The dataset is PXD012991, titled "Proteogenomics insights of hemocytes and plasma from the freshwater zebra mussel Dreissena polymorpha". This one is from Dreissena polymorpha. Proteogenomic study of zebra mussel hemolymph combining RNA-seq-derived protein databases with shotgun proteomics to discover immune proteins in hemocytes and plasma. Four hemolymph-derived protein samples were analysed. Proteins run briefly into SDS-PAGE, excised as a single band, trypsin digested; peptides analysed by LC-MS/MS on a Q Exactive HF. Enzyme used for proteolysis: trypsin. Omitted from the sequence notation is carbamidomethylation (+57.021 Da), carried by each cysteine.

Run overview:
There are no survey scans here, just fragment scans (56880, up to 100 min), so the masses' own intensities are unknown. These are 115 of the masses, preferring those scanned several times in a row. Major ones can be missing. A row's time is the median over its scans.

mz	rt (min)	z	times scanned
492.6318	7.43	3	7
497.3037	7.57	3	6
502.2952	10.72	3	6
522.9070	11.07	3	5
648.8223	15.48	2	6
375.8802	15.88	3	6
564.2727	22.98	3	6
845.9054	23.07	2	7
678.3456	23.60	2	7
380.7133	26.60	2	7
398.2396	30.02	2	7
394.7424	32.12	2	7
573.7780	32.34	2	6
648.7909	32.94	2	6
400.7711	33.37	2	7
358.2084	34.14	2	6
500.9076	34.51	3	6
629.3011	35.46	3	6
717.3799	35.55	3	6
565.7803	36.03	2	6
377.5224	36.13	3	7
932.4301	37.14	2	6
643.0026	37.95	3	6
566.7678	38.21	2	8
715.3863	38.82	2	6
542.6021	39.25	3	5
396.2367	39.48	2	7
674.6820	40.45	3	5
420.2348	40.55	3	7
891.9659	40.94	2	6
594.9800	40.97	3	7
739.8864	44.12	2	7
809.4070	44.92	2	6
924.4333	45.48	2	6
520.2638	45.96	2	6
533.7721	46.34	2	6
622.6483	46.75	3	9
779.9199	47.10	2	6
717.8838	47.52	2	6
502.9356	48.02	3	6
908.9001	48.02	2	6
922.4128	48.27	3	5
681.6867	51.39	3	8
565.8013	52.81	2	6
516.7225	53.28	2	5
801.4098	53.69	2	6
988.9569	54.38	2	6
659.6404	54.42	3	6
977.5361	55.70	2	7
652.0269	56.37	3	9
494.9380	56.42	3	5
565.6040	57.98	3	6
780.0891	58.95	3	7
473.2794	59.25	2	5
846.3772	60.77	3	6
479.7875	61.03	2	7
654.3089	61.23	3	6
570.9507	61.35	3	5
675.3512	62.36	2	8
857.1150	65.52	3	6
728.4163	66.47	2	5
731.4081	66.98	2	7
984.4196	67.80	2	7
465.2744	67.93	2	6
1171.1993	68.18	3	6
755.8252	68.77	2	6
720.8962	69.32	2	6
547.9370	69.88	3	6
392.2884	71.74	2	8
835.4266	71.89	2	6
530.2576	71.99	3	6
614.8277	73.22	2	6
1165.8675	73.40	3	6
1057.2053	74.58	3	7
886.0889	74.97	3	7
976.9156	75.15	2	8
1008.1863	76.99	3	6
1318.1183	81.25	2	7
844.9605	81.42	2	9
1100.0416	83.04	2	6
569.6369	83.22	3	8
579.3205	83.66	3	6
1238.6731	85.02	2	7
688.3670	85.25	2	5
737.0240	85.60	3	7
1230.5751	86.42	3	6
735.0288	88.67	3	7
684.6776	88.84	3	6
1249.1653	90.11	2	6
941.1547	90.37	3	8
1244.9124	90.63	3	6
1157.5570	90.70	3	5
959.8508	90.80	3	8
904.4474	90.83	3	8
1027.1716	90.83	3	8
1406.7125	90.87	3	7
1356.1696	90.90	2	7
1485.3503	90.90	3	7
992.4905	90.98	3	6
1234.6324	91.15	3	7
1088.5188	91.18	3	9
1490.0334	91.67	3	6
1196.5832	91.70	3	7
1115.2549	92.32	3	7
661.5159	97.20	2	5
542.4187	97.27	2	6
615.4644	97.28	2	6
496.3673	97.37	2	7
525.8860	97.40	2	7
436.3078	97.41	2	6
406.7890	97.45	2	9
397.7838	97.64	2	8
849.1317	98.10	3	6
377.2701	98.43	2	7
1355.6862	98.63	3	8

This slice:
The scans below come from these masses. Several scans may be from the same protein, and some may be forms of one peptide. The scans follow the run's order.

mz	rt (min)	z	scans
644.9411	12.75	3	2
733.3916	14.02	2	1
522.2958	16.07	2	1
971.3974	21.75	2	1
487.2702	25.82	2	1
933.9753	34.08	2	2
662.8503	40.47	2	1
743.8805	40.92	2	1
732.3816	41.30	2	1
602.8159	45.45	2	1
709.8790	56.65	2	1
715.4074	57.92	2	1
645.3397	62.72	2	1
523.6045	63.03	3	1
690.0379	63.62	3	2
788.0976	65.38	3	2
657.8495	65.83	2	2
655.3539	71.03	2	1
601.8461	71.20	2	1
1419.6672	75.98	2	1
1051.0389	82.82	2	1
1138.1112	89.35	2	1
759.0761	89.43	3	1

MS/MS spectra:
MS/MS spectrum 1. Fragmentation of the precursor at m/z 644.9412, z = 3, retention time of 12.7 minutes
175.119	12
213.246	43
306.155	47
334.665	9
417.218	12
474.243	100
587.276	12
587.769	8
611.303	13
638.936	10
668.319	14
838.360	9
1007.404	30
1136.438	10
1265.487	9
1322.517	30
Identified fragments: 175.119 y1, 306.155 y6++, 334.665 y7++, 417.218 y4, 474.243 y5, 611.303 y6, 638.936 precursor-H2O+++, 668.319 y7, 838.360 y15++, 1007.404 b9, 1136.438 b10, 1265.487 b11, 1322.517 b12
Possible peptides: {"AGEAYREDDEEGHGGGQR": 0.90}
Source protein: Uncharacterized protein (DPMN_029416, A0A9D4RFG4)

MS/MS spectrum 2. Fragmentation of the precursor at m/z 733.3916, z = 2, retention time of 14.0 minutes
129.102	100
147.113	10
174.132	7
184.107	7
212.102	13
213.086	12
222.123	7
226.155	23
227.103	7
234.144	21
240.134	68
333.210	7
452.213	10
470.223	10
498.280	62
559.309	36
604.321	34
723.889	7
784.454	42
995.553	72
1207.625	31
Identified fragments: 129.102 y1-H2O, 147.113 y1, 184.107 internal PN-CO, 212.102 internal PN, 213.086 internal PD, 226.155 internal KP, 227.103 internal PE, 234.144 y2, 240.134 b2-H2O, 333.210 y3, 452.213 b4-H2O, 470.223 b4, 498.280 y9++, 559.309 y5, 604.321 y11++, 723.889 precursor-H2O++, 784.454 y7, 995.553 y9, 1207.625 y11
Possible peptides: {"EKPDPNPKPEVSK selected as M+1": 0.99}
Source protein: K Homology domain-containing protein (DPMN_093923, A0A9D4L6N8)

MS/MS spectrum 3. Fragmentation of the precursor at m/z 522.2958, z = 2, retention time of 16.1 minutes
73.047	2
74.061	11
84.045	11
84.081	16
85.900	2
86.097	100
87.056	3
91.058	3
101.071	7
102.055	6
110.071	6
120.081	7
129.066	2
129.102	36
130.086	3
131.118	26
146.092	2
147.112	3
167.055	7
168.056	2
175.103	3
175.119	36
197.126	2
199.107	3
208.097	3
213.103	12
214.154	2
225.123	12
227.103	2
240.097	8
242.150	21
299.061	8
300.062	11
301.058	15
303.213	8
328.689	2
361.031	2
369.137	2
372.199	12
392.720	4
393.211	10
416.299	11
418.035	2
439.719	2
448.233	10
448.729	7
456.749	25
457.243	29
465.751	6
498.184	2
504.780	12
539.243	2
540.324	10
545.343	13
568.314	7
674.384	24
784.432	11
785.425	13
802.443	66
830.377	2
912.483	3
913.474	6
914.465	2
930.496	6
Identified fragments: 84.045 imm. E-H2O, 84.081 imm. K-NH3, 86.097 imm. L/I, 101.071 imm. Q, 102.055 imm. E, 175.119 y1, 214.154 a2, 225.123 b2-NH3, 242.150 b2, 303.213 y2, 328.689 y5-H2O++, 392.720 y6-H2O++, 393.211 y6-NH3++, 416.299 y3, 456.749 y7-H2O++, 457.243 y7-NH3++, 465.751 y7++, 545.343 y4, 674.384 y5, 784.432 y6-H2O, 785.425 y6-NH3, 802.443 y6, 912.483 y7-H2O, 913.474 y7-NH3, 930.496 y7
Possible peptides: {"IQQEELKR": 0.99}
Source protein: K Homology domain-containing protein (DPMN_093923, A0A9D4L6N8)

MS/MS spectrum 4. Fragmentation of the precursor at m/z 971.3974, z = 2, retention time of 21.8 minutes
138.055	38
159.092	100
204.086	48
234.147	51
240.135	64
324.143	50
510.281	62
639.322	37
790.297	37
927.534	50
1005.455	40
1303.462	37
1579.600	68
Identified fragments: 159.092 imm. W, 234.147 y2, 324.143 internal WH, 639.322 b5, 790.297 b13++, 1005.455 b8, 1303.462 y11, 1579.600 b13
Possible peptides: {"LTWHTHNDNDDDDEKS": 0.90}
Source protein: Chromo domain-containing protein (DPMN_017849, A0A9D4S5U9)

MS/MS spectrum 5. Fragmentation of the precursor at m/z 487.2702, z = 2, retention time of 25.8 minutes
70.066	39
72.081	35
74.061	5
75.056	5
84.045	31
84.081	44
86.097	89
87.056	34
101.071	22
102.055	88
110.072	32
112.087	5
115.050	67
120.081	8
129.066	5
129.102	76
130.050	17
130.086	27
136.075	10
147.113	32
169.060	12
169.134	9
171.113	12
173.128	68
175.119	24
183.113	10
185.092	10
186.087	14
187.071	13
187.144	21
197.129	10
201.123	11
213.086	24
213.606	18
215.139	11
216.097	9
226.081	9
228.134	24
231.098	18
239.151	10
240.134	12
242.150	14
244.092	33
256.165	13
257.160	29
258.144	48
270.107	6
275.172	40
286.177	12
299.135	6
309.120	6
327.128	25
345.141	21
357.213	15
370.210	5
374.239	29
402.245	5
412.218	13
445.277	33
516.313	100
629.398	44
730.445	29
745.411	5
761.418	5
Identified fragments: 72.081 imm. V, 74.061 imm. T, 84.045 imm. E-H2O, 84.081 imm. K-NH3, 86.097 imm. L/I, 87.056 a2, 101.071 imm. Q, 102.055 imm. E, 115.050 b2, 129.102 y1-H2O, 130.086 y1-NH3, 147.113 y1, 169.060 internal GE-H2O, 171.113 internal AV, 187.071 internal GE, 187.144 internal TI-CO, 197.129 internal TI-H2O, 213.086 internal ET-H2O, 215.139 internal TI, 216.097 a3, 226.081 b3-H2O, 228.134 internal VQ, 231.098 internal ET, 242.150 internal AAV, 244.092 b3, 256.165 internal IAA, 257.160 y2-H2O, 258.144 y2-NH3, 275.172 y2, 286.177 internal TIA, 327.128 b4-H2O, 345.141 b4, 357.213 y3-NH3, 370.210 internal AAVQ, 374.239 y3, 445.277 y4, 516.313 y5, 629.398 y6, 730.445 y7
Possible peptides: {"GGETIAAVQK": 0.99}
Source protein: K Homology domain-containing protein (DPMN_093923, A0A9D4L6N8)

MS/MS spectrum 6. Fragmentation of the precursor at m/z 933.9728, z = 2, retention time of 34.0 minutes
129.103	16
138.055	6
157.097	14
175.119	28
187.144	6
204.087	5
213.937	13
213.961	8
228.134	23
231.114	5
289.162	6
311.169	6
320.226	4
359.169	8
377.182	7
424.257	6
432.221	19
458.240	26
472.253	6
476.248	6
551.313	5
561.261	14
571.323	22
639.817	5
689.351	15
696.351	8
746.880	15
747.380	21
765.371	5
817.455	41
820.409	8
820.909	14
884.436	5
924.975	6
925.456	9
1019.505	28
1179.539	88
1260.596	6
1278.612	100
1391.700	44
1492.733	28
Identified fragments: 129.103 a2, 157.097 b2, 175.119 y1, 228.134 b3, 377.182 internal GAFT, 432.221 y3, 458.240 b5-H2O, 476.248 b5, 561.261 y4, 571.323 b6-H2O, 639.817 y10++, 689.351 y5, 696.351 y11++, 746.880 y12++, 747.380 y12++ isotope, 817.455 y6, 820.409 y13++, 820.909 y13++ isotope, 884.436 y15++, 924.975 precursor-H2O++, 925.456 precursor-NH3++, 1019.505 y8, 1179.539 y9, 1260.596 y10-H2O, 1278.612 y10, 1391.700 y11, 1492.733 y12
Possible peptides: {"VGAFTIVCSDKKEQER": 0.99}
Source protein: Aspartate aminotransferase (DPMN_173417, A0A9D4E5F0)

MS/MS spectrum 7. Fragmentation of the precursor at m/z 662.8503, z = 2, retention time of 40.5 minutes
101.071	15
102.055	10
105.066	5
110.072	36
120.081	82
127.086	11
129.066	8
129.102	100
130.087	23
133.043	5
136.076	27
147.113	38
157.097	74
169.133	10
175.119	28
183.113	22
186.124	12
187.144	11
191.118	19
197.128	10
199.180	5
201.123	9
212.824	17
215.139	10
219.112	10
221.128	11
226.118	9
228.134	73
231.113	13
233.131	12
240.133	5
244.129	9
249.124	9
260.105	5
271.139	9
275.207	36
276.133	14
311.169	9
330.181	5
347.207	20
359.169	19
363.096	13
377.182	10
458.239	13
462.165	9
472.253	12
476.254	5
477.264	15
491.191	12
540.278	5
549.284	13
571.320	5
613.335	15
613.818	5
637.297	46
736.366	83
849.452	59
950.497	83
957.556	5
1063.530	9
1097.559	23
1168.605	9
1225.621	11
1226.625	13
Against scan 6, this peptide measures about 542.25 Da lighter. Shared peaks include scan 6's b2, b3 and b5. Shifted by that mass: that scan's y6 to 275.207 (y2 here), y8 to 477.264 (y4 here), y9 to 637.297 (y5 here), y10 to 736.366 (y6 here), y11 to 849.452 (y7 here).
Identified fragments: 101.071 internal GA-CO, 120.081 imm. F, 129.066 internal GA, 129.102 a2, 130.087 y1-NH3, 133.043 imm. C(cam), 147.113 y1, 157.097 b2, 187.144 internal TI-CO, 191.118 internal AF-CO, 197.128 internal TI-H2O, 215.139 internal TI, 219.112 internal AF, 221.128 internal FT-CO, 228.134 b3, 231.113 internal FT-H2O, 244.129 internal DK, 249.124 internal FT, 260.105 internal VC, 275.207 y2, 276.133 internal GAF, 363.096 internal CSD, 377.182 internal GAFT, 458.239 b5-H2O, 462.165 internal VCSD, 476.254 b5, 477.264 y4, 491.191 internal CSDK, 540.278 y9-H2O++, 549.284 y9++, 571.320 b6-H2O, 637.297 y5, 736.366 y6, 849.452 y7, 950.497 y8, 1097.559 y9, 1168.605 y10, 1225.621 y11, 1226.625 y11 isotope
Possible peptides: {"VGAFTIVCSDKK": 0.99}
Source protein: Aspartate aminotransferase (DPMN_173417, A0A9D4E5F0)

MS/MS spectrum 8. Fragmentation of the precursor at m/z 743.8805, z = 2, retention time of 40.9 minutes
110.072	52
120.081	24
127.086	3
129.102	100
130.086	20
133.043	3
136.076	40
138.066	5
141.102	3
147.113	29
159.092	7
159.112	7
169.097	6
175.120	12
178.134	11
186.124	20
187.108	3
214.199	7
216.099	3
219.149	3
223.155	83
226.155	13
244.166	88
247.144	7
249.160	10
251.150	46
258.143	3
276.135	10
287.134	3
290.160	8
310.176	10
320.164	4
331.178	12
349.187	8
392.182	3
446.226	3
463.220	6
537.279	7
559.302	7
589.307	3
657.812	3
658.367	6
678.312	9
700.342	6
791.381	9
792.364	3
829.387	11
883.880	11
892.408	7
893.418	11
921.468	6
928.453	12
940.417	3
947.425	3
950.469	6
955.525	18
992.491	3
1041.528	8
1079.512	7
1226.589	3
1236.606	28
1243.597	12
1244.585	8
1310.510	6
Identified fragments: 110.072 imm. H, 129.102 y1-H2O, 130.086 y1-NH3, 136.076 imm. Y, 147.113 y1, 216.099 internal SQ, 223.155 a2, 226.155 y2-H2O, 244.166 y2, 251.150 b2, 287.134 internal SQA, 392.182 internal YEV, 446.226 y4, 463.220 internal AYEV, 537.279 b5, 559.302 y5, 658.367 y6, 700.342 b6, 829.387 b7, 928.453 b8, 950.469 y8, 1041.528 b9, 1226.589 b11-NH3, 1236.606 y11, 1243.597 b11
Possible peptides: {"HISQAYEVLSDPK": 0.99}
Source protein: Uncharacterized protein (DPMN_029416, A0A9D4RFG4)

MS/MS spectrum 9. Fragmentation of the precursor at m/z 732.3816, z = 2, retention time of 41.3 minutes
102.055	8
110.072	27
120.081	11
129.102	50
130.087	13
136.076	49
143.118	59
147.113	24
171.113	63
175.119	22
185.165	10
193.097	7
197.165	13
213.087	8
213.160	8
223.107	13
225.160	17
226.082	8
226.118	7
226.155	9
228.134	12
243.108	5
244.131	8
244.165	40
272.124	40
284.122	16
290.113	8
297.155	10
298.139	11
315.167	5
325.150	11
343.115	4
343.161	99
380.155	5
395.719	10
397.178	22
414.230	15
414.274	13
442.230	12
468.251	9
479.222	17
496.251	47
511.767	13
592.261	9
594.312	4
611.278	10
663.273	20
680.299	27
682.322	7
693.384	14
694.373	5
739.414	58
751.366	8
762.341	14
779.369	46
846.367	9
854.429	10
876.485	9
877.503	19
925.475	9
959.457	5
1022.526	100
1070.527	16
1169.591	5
Identified fragments: 129.102 y1-H2O, 130.087 y1-NH3, 143.118 a2, 147.113 y1, 171.113 b2, 213.087 internal DP, 226.155 y2-H2O, 228.134 b3, 244.165 y2, 272.124 internal VGD, 284.122 internal PAD, 315.167 a4, 325.150 b4-H2O, 343.161 b4, 414.274 y4, 442.230 b5, 496.251 internal PNNAV, 511.767 y10++, 739.414 y7, 854.429 y8, 925.475 y9, 1022.526 y10
Possible peptides: {"AVGDVPADPNNAVPK": 0.99}
Source protein: Peptidyl-prolyl cis-trans isomerase (DPMN_112725, A0A9D4KH20)

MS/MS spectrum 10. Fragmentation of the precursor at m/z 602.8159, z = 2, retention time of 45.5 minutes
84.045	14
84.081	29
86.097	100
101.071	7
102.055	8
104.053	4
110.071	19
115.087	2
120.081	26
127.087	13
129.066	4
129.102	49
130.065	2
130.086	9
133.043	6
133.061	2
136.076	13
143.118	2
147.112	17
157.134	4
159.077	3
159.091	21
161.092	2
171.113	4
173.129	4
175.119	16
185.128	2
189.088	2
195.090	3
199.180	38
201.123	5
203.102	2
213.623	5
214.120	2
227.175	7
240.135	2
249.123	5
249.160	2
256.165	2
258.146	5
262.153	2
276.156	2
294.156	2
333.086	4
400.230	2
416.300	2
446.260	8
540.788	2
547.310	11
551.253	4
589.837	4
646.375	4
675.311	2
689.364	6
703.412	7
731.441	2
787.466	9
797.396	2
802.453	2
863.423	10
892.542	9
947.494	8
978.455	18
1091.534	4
Identified fragments: 84.045 imm. E-H2O, 84.081 imm. K-NH3, 86.097 imm. L/I, 102.055 imm. E, 129.102 y1-H2O, 130.086 y1-NH3, 133.043 imm. C(cam), 143.118 internal GL-CO, 147.112 y1, 159.077 internal TG, 171.113 internal GL, 173.129 internal VT-CO, 199.180 a2, 201.123 internal VT, 227.175 b2, 258.146 y2-H2O, 276.156 y2, 333.086 internal DCG, 446.260 y4, 547.310 y5, 646.375 y6, 863.423 y8, 978.455 y9, 1091.534 y10
Possible peptides: {"IIDCGVTGLEK": 0.99}
Source protein: Peptidyl-prolyl cis-trans isomerase (DPMN_112725, A0A9D4KH20)

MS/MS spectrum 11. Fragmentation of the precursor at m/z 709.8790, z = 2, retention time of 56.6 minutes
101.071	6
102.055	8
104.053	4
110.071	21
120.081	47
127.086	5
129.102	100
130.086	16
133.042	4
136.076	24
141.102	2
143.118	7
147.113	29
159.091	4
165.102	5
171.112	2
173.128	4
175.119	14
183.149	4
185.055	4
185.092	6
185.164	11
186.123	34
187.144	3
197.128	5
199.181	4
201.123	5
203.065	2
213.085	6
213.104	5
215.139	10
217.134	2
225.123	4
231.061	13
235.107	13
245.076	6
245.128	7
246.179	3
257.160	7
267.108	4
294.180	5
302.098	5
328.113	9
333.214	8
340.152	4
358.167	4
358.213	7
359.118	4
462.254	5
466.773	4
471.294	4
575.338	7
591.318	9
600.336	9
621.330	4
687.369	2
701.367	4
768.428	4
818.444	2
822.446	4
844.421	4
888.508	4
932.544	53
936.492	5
Identified fragments: 102.055 imm. E, 120.081 imm. F, 129.102 y1-H2O, 130.086 y1-NH3, 147.113 y1, 203.065 a2, 231.061 b2, 246.179 y2, 257.160 internal AGK, 302.098 b3, 333.214 y3, 358.213 internal PFI, 359.118 b4, 462.254 y4, 466.773 y8++, 471.294 internal PFIL, 575.338 y5, 600.336 internal PFILE, 687.369 internal PFILES, 701.367 precursor-NH3++, 844.421 b8, 932.544 y8
Possible peptides: {"DDAGKPFILESVK": 0.99}
Source protein: Aspartate aminotransferase (DPMN_173417, A0A9D4E5F0)

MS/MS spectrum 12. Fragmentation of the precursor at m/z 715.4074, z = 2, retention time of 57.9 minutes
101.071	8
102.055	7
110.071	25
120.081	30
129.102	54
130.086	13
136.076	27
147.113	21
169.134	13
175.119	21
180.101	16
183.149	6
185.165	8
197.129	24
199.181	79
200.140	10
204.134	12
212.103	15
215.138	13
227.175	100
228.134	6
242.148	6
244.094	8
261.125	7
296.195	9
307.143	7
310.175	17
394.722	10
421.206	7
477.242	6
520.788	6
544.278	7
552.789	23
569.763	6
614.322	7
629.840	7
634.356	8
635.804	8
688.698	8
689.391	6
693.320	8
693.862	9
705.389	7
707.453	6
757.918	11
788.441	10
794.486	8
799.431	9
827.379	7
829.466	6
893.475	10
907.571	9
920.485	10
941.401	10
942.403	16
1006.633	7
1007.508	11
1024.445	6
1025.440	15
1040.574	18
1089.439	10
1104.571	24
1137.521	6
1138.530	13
Identified fragments: 129.102 y1-H2O, 130.086 y1-NH3, 147.113 y1, 199.181 a2, 204.134 y2, 227.175 b2, 394.722 y8-H2O++, 520.788 y11-CH4SO++, 544.278 y11-NH3++, 552.789 y11++, 634.356 y6, 705.389 y7, 893.475 y9, 1007.508 y10, 1040.574 y11-CH4SO, 1104.571 y11
Possible peptides: {"ILVPNSTAGM[+15.9949]IIGK": 0.99}
Source protein: K Homology domain-containing protein (DPMN_093923, A0A9D4L6N8)

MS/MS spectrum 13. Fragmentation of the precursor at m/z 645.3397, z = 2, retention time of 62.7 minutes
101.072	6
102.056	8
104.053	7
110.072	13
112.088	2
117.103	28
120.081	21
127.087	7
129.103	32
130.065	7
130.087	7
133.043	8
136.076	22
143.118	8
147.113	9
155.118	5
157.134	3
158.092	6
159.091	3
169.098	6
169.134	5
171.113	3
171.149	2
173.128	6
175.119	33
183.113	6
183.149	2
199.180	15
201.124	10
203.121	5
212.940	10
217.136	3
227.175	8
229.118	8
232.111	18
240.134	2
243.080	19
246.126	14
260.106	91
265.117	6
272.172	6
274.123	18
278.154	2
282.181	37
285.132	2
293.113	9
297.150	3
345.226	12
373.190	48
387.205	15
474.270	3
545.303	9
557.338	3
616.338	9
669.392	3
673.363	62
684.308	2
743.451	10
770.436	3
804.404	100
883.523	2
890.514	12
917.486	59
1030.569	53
Identified fragments: 102.056 imm. E, 104.053 imm. M, 112.088 imm. R-NH3, 133.043 imm. C(cam), 143.118 internal AV-CO, 158.092 y1-NH3, 171.113 internal AV, 175.119 y1, 199.180 internal LI-CO, 227.175 internal LI, 232.111 a2, 246.126 internal CL-CO, 260.106 b2, 274.123 internal CL, 345.226 y3, 373.190 b3, 387.205 internal CLI, 474.270 y4, 545.303 y5, 616.338 y6, 673.363 y7, 804.404 y8, 917.486 y9, 1030.569 y10
Possible peptides: {"VCLIMGAAEAVR": 0.99}
Source protein: K Homology domain-containing protein (DPMN_093923, A0A9D4L6N8)

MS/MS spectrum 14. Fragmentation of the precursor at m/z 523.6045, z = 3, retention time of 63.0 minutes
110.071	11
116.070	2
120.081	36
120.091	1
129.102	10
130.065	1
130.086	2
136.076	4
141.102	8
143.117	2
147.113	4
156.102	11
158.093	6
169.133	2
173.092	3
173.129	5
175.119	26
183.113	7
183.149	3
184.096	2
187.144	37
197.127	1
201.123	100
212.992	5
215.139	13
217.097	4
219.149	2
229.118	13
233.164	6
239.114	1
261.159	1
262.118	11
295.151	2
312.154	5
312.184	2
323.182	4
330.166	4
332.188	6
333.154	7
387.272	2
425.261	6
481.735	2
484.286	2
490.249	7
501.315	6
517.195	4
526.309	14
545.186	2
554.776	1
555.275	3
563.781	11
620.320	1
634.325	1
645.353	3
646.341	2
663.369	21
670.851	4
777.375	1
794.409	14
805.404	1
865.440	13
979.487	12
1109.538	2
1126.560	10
Identified fragments: 110.071 imm. H, 120.081 imm. F, 158.093 y1-NH3, 175.119 y1, 187.144 internal IT-CO, 197.127 internal IT-H2O, 201.123 a2, 215.139 internal IT, 229.118 b2, 233.164 internal LF-CO, 239.114 internal HT, 261.159 internal LF, 262.118 internal FN, 295.151 y2-NH3, 312.154 b3-H2O, 323.182 y5-H2O++, 330.166 b3, 332.188 y5++, 333.154 internal FNA, 425.261 y3, 481.735 y8-NH3++, 490.249 y8++, 526.309 y4, 554.776 y9-H2O++, 563.781 y9++, 620.320 y10++, 645.353 y5-H2O, 646.341 y5-NH3, 663.369 y5, 670.851 y11++, 777.375 y6-NH3, 794.409 y6, 865.440 y7, 979.487 y8, 1109.538 y9-NH3, 1126.560 y9
Possible peptides: {"DITLFNAMHTLHR": 0.99}
Source protein: Uncharacterized protein (DPMN_101704, A0A9D4LI85)

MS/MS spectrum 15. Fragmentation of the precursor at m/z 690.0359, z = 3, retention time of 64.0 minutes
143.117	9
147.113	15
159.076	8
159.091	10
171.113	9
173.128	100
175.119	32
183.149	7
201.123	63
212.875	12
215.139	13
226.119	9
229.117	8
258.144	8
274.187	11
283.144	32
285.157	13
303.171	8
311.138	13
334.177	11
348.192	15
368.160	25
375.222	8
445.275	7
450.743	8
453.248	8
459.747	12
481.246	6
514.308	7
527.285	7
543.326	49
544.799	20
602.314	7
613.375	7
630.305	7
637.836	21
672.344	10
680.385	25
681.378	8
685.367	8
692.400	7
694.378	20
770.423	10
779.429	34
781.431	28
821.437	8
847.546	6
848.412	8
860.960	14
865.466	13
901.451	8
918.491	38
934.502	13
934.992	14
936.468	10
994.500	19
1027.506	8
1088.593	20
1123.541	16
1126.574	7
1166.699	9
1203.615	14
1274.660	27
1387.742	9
Identified fragments: 143.117 internal GL-CO, 159.076 internal SA, 171.113 internal GL, 173.128 a2, 175.119 y1, 201.123 b2, 283.144 internal FY-CO, 311.138 internal FY, 334.177 internal YGL, 348.192 b3, 368.160 internal FYG, 450.743 y8-H2O++, 459.747 y8++, 481.246 internal FYGL, 543.326 y5, 544.799 y10++, 602.314 y11++, 637.836 y12++, 680.385 y6, 685.367 y13-H2O++, 694.378 y13++, 770.423 y15-H2O++, 779.429 y15++, 781.431 y7, 860.960 y16++, 918.491 y8, 934.502 y17++, 1088.593 y10, 1203.615 y11, 1274.660 y12, 1387.742 y13
Possible peptides: {"TVFYGLIADGIHTHPSALR": 0.99}
Source protein: N-acetylglucosamine-6-phosphate deacetylase (DPMN_116728, A0A9D4KNJ3)

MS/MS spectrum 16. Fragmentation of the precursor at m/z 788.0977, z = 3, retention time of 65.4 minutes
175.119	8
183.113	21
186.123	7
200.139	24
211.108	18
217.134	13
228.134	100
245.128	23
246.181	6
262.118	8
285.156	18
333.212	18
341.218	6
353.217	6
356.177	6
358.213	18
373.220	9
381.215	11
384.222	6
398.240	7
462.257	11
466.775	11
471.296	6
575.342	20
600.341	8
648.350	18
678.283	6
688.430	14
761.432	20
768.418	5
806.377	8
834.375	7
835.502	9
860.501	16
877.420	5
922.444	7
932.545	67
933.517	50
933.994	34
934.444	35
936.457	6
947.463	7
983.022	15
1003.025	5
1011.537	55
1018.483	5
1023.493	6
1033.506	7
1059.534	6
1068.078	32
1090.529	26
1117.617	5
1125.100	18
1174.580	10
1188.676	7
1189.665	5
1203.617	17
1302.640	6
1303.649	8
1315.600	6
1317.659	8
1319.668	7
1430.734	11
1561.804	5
Compared with scan 11, this peptide measures about 943.53 Da heavier. Shared peaks include scan 11's y2, y3, y4, y5, y8 and y8++. Shifted by that mass: scan 11's b2 to 1174.580 (b11 here), b4 to 1302.640 (b13 here).
Identified fragments: 186.123 internal GK, 200.139 a2, 211.108 b2-NH3, 217.134 internal PF-CO, 228.134 b2, 245.128 internal PF, 246.181 y2, 285.156 internal NLG, 333.212 y3, 341.218 b3, 358.213 internal PFI, 381.215 b4-NH3, 384.222 internal NLGV, 398.240 b4, 462.257 y4, 466.775 y8++, 471.296 internal PFIL, 575.342 y5, 600.341 internal PFILE, 688.430 y6, 835.502 y7, 932.545 y8, 983.022 y18++, 1003.025 y19-NH3++, 1011.537 y19++, 1068.078 y20++, 1125.100 y21++, 1174.580 b11, 1302.640 b13, 1303.649 b13 isotope, 1430.734 b14
Possible peptides: {"INLGVGAYRDDAGKPFILESVK": 0.99}
Source protein: Aspartate aminotransferase (DPMN_173417, A0A9D4E5F0)

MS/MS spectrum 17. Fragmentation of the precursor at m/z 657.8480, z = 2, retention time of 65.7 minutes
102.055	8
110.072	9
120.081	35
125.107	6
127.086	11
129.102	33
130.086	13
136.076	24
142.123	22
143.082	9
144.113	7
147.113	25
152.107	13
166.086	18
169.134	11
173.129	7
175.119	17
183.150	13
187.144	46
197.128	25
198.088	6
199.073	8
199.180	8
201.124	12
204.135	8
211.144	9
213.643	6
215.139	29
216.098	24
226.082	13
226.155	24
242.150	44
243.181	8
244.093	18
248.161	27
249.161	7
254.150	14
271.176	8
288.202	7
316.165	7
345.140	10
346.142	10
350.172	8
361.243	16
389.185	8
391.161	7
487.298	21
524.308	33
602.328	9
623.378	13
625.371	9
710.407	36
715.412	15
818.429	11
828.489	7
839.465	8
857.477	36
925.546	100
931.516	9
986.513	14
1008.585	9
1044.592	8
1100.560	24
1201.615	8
Identified fragments: 102.055 imm. E, 120.081 imm. F, 129.102 y1-H2O, 130.086 y1-NH3, 136.076 imm. Y, 147.113 y1, 187.144 a2, 197.128 b2-H2O, 215.139 b2, 248.161 y2, 345.140 internal TNE, 350.172 internal SVY, 361.243 y3, 391.161 internal NEF, 524.308 y4, 623.378 y5, 710.407 y6, 839.465 y7-H2O, 857.477 y7, 986.513 y8, 1100.560 y9, 1201.615 y10
Possible peptides: {"LTNEFSVYLTK": 0.99}
Source protein: Aspartate aminotransferase (DPMN_173417, A0A9D4E5F0)

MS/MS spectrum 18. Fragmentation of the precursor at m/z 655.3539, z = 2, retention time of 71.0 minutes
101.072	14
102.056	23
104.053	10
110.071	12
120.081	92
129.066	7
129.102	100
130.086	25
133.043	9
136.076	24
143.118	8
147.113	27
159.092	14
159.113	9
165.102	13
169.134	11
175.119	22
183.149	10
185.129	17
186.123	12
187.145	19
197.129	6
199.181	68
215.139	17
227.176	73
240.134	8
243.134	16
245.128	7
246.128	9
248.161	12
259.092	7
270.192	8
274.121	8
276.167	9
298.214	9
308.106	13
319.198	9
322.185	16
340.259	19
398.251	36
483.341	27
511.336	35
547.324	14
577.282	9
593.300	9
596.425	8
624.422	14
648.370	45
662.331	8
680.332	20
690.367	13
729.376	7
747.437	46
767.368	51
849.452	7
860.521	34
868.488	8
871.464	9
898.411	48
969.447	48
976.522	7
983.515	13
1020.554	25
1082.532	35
Identified fragments: 120.081 imm. F, 133.043 imm. C(cam), 175.119 y1, 276.167 y2, 547.324 y5, 648.370 y6, 662.331 b6, 747.437 y7, 860.521 y8, 1020.554 y9
Possible peptides: {"AAFCLVTSALTR": 0.90}
Source protein: Uncharacterized protein (DPMN_101704, A0A9D4LI85)
Likely interfering peptide: LLLAMSSAAEFR [z=2] - 227.176 b2, 340.259 b3, 767.368 y7, 898.411 y8, 969.447 y9, 1082.532 y10

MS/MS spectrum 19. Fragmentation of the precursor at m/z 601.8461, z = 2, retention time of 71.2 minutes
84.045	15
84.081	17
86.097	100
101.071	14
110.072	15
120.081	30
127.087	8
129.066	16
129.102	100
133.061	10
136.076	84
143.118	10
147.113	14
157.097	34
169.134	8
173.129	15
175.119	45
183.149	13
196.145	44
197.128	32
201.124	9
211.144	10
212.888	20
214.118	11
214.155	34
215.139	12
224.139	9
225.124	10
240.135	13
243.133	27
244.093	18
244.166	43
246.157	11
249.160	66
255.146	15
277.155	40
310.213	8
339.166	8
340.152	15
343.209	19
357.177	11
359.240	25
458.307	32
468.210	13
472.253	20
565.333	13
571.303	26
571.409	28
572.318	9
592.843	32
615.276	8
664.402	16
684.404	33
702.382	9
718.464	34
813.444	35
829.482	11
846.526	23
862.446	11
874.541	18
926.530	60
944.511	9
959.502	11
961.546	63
Identified fragments: 84.045 imm. Q-NH3, 86.097 imm. L/I, 101.071 a1, 120.081 imm. F, 175.119 y1, 214.155 a2, 224.139 b2-H2O, 225.124 b2-NH3, 246.157 y2, 339.166 b3-H2O, 340.152 b3-NH3, 357.177 b3, 359.240 y3, 458.307 y4, 468.210 b4-NH3, 592.843 precursor-H2O++, 615.276 b5-NH3, 718.464 y6, 829.482 y7-NH3, 846.526 y7, 944.511 y8-NH3, 961.546 y8
Possible peptides: {"QIDQFLVIAR": 0.99}
Source protein: Uncharacterized protein (DPMN_101704, A0A9D4LI85)

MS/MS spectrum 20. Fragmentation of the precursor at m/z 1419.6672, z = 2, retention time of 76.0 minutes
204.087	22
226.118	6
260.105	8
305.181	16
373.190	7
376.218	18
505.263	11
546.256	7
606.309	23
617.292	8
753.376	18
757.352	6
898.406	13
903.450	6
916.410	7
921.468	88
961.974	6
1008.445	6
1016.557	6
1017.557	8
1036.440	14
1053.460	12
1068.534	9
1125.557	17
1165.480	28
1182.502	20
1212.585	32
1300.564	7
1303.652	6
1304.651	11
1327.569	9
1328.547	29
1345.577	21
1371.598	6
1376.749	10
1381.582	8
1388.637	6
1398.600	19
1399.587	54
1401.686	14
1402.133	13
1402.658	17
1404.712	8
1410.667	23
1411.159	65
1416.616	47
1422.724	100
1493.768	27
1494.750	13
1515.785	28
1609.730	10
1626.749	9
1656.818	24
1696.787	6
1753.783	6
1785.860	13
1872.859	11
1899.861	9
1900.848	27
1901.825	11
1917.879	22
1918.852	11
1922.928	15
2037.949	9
Identified fragments: 260.105 b2, 305.181 y3, 373.190 b3, 376.218 y4, 505.263 y5, 546.256 internal PAFTE, 606.309 y6, 617.292 internal PAFTEA, 753.376 y7, 898.406 b8-H2O, 903.450 y9-H2O, 916.410 b8, 921.468 y9, 961.974 y18++, 1036.440 b9-NH3, 1053.460 b9, 1068.534 y10, 1125.557 y11, 1165.480 b10-NH3, 1182.502 b10, 1212.585 y12, 1327.569 b11-H2O, 1328.547 b11-NH3, 1345.577 b11, 1398.600 b12-H2O, 1399.587 b12-NH3, 1404.712 y14-H2O, 1410.667 precursor-H2O++, 1411.159 precursor-NH3++, 1416.616 b12, 1422.724 y14, 1493.768 y15, 1609.730 b14-NH3, 1626.749 b14, 1656.818 y16, 1753.783 b16-NH3, 1785.860 y17, 1899.861 b17-H2O, 1900.848 b17-NH3, 1917.879 b17, 1922.928 y18, 2037.949 y19
Possible peptides: {"QMIEEGLDHEYAPISGFPAFTEASAK": 0.99}
Source protein: Aspartate aminotransferase (DPMN_173417, A0A9D4E5F0)

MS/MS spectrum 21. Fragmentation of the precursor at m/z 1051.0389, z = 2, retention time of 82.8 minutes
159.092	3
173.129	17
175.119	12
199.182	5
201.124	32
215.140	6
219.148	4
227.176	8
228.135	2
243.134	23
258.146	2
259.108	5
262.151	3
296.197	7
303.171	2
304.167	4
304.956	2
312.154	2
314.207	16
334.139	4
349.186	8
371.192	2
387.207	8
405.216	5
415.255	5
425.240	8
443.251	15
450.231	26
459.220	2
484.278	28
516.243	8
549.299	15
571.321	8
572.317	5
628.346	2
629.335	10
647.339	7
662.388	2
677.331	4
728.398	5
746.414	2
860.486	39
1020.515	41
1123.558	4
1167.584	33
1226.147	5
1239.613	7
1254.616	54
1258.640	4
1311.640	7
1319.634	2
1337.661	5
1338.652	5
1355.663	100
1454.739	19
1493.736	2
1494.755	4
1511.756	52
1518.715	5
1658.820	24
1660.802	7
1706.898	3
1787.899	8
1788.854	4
Identified fragments: 173.129 a2, 175.119 y1, 199.182 internal LL-CO, 201.124 b2, 215.140 internal TL, 227.176 internal LL, 243.134 internal LE, 258.146 internal GVT, 262.151 y2, 296.197 b3-H2O, 304.167 internal FGV, 314.207 b3, 334.139 internal EFG, 349.186 y3, 405.216 internal FGVT, 415.255 a4, 425.240 b4-H2O, 443.251 b4, 450.231 y4, 549.299 y5, 629.335 b6-H2O, 647.339 b6, 662.388 y6, 728.398 b7-H2O, 746.414 b7, 860.486 y8, 1020.515 y9, 1167.584 y10, 1254.616 y11, 1337.661 y12-H2O, 1338.652 b12, 1355.663 y12, 1454.739 y13, 1493.736 y14-H2O, 1511.756 y14, 1658.820 y15
Possible peptides: {"SLLEFGVTSFCPTLVTSSR": 0.99}
Source protein: N-acetylglucosamine-6-phosphate deacetylase (DPMN_116728, A0A9D4KNJ3)

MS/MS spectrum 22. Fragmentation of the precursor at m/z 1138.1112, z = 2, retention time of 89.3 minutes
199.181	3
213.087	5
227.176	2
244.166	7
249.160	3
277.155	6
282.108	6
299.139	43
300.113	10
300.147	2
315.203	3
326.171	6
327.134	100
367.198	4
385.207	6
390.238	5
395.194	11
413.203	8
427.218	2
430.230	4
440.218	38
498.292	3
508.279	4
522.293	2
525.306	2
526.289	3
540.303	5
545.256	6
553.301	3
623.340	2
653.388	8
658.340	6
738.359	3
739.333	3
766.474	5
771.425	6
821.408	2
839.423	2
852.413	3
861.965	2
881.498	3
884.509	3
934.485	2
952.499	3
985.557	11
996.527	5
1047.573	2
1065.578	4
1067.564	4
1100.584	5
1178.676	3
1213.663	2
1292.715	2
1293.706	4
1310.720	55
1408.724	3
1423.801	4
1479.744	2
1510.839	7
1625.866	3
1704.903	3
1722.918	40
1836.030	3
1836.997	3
Identified fragments: 199.181 internal IL-CO, 213.087 internal PD, 227.176 internal IL, 244.166 y2, 249.160 internal YI-CO, 277.155 internal YI, 299.139 a2, 315.203 y3, 326.171 internal LPD, 327.134 b2, 390.238 internal YIL, 413.203 y4-NH3, 427.218 internal PLDT, 430.230 y4, 440.218 b3, 525.306 a4, 540.303 internal PLDTL, 545.256 y5, 553.301 b4, 623.340 internal PDSLPL, 653.388 internal PLDTLL, 658.340 y6, 771.425 y7, 852.413 b7, 861.965 y16++, 884.509 y8, 985.557 y9, 1047.573 y19-H2O++, 1100.584 y10, 1213.663 y11, 1292.715 y12-H2O, 1293.706 y12-NH3, 1310.720 y12, 1423.801 y13, 1510.839 y14, 1625.866 y15, 1704.903 y16-H2O, 1722.918 y16
Possible peptides: {"YYILPDSLPLDTLLIDDAPK": 0.99}
Source protein: Small nuclear ribonucleoprotein Sm D1 (DPMN_171208, A0A9D4DXN8)

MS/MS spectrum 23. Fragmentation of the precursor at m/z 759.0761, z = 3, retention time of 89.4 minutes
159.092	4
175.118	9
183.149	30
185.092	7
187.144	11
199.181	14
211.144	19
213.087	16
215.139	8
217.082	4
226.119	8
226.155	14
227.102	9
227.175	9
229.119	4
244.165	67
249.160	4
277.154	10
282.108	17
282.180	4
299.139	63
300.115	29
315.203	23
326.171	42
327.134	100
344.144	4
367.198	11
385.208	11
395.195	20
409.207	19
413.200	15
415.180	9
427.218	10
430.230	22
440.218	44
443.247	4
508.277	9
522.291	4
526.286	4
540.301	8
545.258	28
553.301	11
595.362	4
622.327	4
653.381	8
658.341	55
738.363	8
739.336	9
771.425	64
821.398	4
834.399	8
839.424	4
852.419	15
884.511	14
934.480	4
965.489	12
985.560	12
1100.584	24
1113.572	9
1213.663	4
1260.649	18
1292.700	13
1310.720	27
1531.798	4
Same neutral mass as scan 22, at another charge and at about the same time. Recurring here: scan 22's y5, y6, y7, y8, y9, y10, y11 and y12.
Identified fragments: 183.149 internal LP-CO, 185.092 internal PD-CO, 187.144 internal TL-CO, 199.181 internal IL-CO, 211.144 internal LP, 213.087 internal PD, 215.139 internal TL, 217.082 internal DT, 226.155 y2-H2O, 227.175 internal IL, 229.119 internal LD, 244.165 y2, 249.160 internal YI-CO, 277.154 internal YI, 299.139 a2, 315.203 y3, 326.171 internal LPD, 327.134 b2, 344.144 internal IDD, 413.200 y4-NH3, 415.180 internal IDDA, 427.218 internal PLDT, 430.230 y4, 440.218 b3, 443.247 internal LDTL, 540.301 internal PLDTL, 545.258 y5, 553.301 b4, 658.341 y6, 771.425 y7, 834.399 b7-H2O, 852.419 b7, 884.511 y8, 965.489 b8, 985.560 y9, 1100.584 y10, 1213.663 y11, 1292.700 y12-H2O, 1310.720 y12
Possible peptides: {"YYILPDSLPLDTLLIDDAPK": 0.99}
Source protein: Small nuclear ribonucleoprotein Sm D1 (DPMN_171208, A0A9D4DXN8)

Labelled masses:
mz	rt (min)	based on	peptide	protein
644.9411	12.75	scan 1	AGEAYREDDEEGHGGGQR	Uncharacterized protein (A0A9D4RFG4)
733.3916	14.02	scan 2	EKPDPNPKPEVSK selected as M+1	K Homology domain-containing protein (A0A9D4L6N8)
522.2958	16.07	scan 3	IQQEELKR	K Homology domain-containing protein (A0A9D4L6N8)
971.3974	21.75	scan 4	LTWHTHNDNDDDDEKS	Chromo domain-containing protein (A0A9D4S5U9)
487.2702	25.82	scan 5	GGETIAAVQK	K Homology domain-containing protein (A0A9D4L6N8)
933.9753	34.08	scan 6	VGAFTIVCSDKKEQER	Aspartate aminotransferase (A0A9D4E5F0)
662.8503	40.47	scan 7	VGAFTIVCSDKK	Aspartate aminotransferase (A0A9D4E5F0)
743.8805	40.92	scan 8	HISQAYEVLSDPK	Uncharacterized protein (A0A9D4RFG4)
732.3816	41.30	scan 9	AVGDVPADPNNAVPK	Peptidyl-prolyl cis-trans isomerase (A0A9D4KH20)
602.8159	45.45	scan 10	IIDCGVTGLEK	Peptidyl-prolyl cis-trans isomerase (A0A9D4KH20)
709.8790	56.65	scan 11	DDAGKPFILESVK	Aspartate aminotransferase (A0A9D4E5F0)
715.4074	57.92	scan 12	ILVPNSTAGM[+15.9949]IIGK	K Homology domain-containing protein (A0A9D4L6N8)
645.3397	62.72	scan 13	VCLIMGAAEAVR	K Homology domain-containing protein (A0A9D4L6N8)
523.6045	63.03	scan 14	DITLFNAMHTLHR	Uncharacterized protein (A0A9D4LI85)
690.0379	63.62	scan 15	TVFYGLIADGIHTHPSALR	N-acetylglucosamine-6-phosphate deacetylase (A0A9D4KNJ3)
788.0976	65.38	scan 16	INLGVGAYRDDAGKPFILESVK	Aspartate aminotransferase (A0A9D4E5F0)
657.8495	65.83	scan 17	LTNEFSVYLTK	Aspartate aminotransferase (A0A9D4E5F0)
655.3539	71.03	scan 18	AAFCLVTSALTR	Uncharacterized protein (A0A9D4LI85)
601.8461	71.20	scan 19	QIDQFLVIAR	Uncharacterized protein (A0A9D4LI85)
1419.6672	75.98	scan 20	QMIEEGLDHEYAPISGFPAFTEASAK	Aspartate aminotransferase (A0A9D4E5F0)
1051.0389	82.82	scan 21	SLLEFGVTSFCPTLVTSSR	N-acetylglucosamine-6-phosphate deacetylase (A0A9D4KNJ3)
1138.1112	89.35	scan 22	YYILPDSLPLDTLLIDDAPK	Small nuclear ribonucleoprotein Sm D1 (A0A9D4DXN8)
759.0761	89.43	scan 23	YYILPDSLPLDTLLIDDAPK	Small nuclear ribonucleoprotein Sm D1 (A0A9D4DXN8)

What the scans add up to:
- Scans 1 and 8: 2 peptides of Uncharacterized protein (DPMN_029416, A0A9D4RFG4). These scans cover residues 47-59 and 381-398 of its 404 residues.
- Scans 2, 3, 5, 12 and 13: 5 peptides of K Homology domain-containing protein (DPMN_093923, A0A9D4L6N8). These scans cover residues 48-57, 79-90, 102-114, 125-138 and 525-532 of its 541 residues.
- Scans 6, 7, 11, 16, 17 and 20: 6 peptides of Aspartate aminotransferase (DPMN_173417, A0A9D4E5F0). These scans cover residues 60-81, 86-111, 288-303 and 394-404 of its 437 residues.
- Scans 9 and 10: 2 peptides of Peptidyl-prolyl cis-trans isomerase (DPMN_112725, A0A9D4KH20). These scans cover residues 172-186 and 191-201 of its 219 residues.
- Scans 14, 18 and 19: 3 peptides of Uncharacterized protein (DPMN_101704, A0A9D4LI85). These scans cover residues 194-203, 233-245 and 476-487 of its 736 residues.
- Scans 15 and 21: 2 peptides of N-acetylglucosamine-6-phosphate deacetylase (DPMN_116728, A0A9D4KNJ3). These scans cover residues 92-110 and 256-274 of its 405 residues.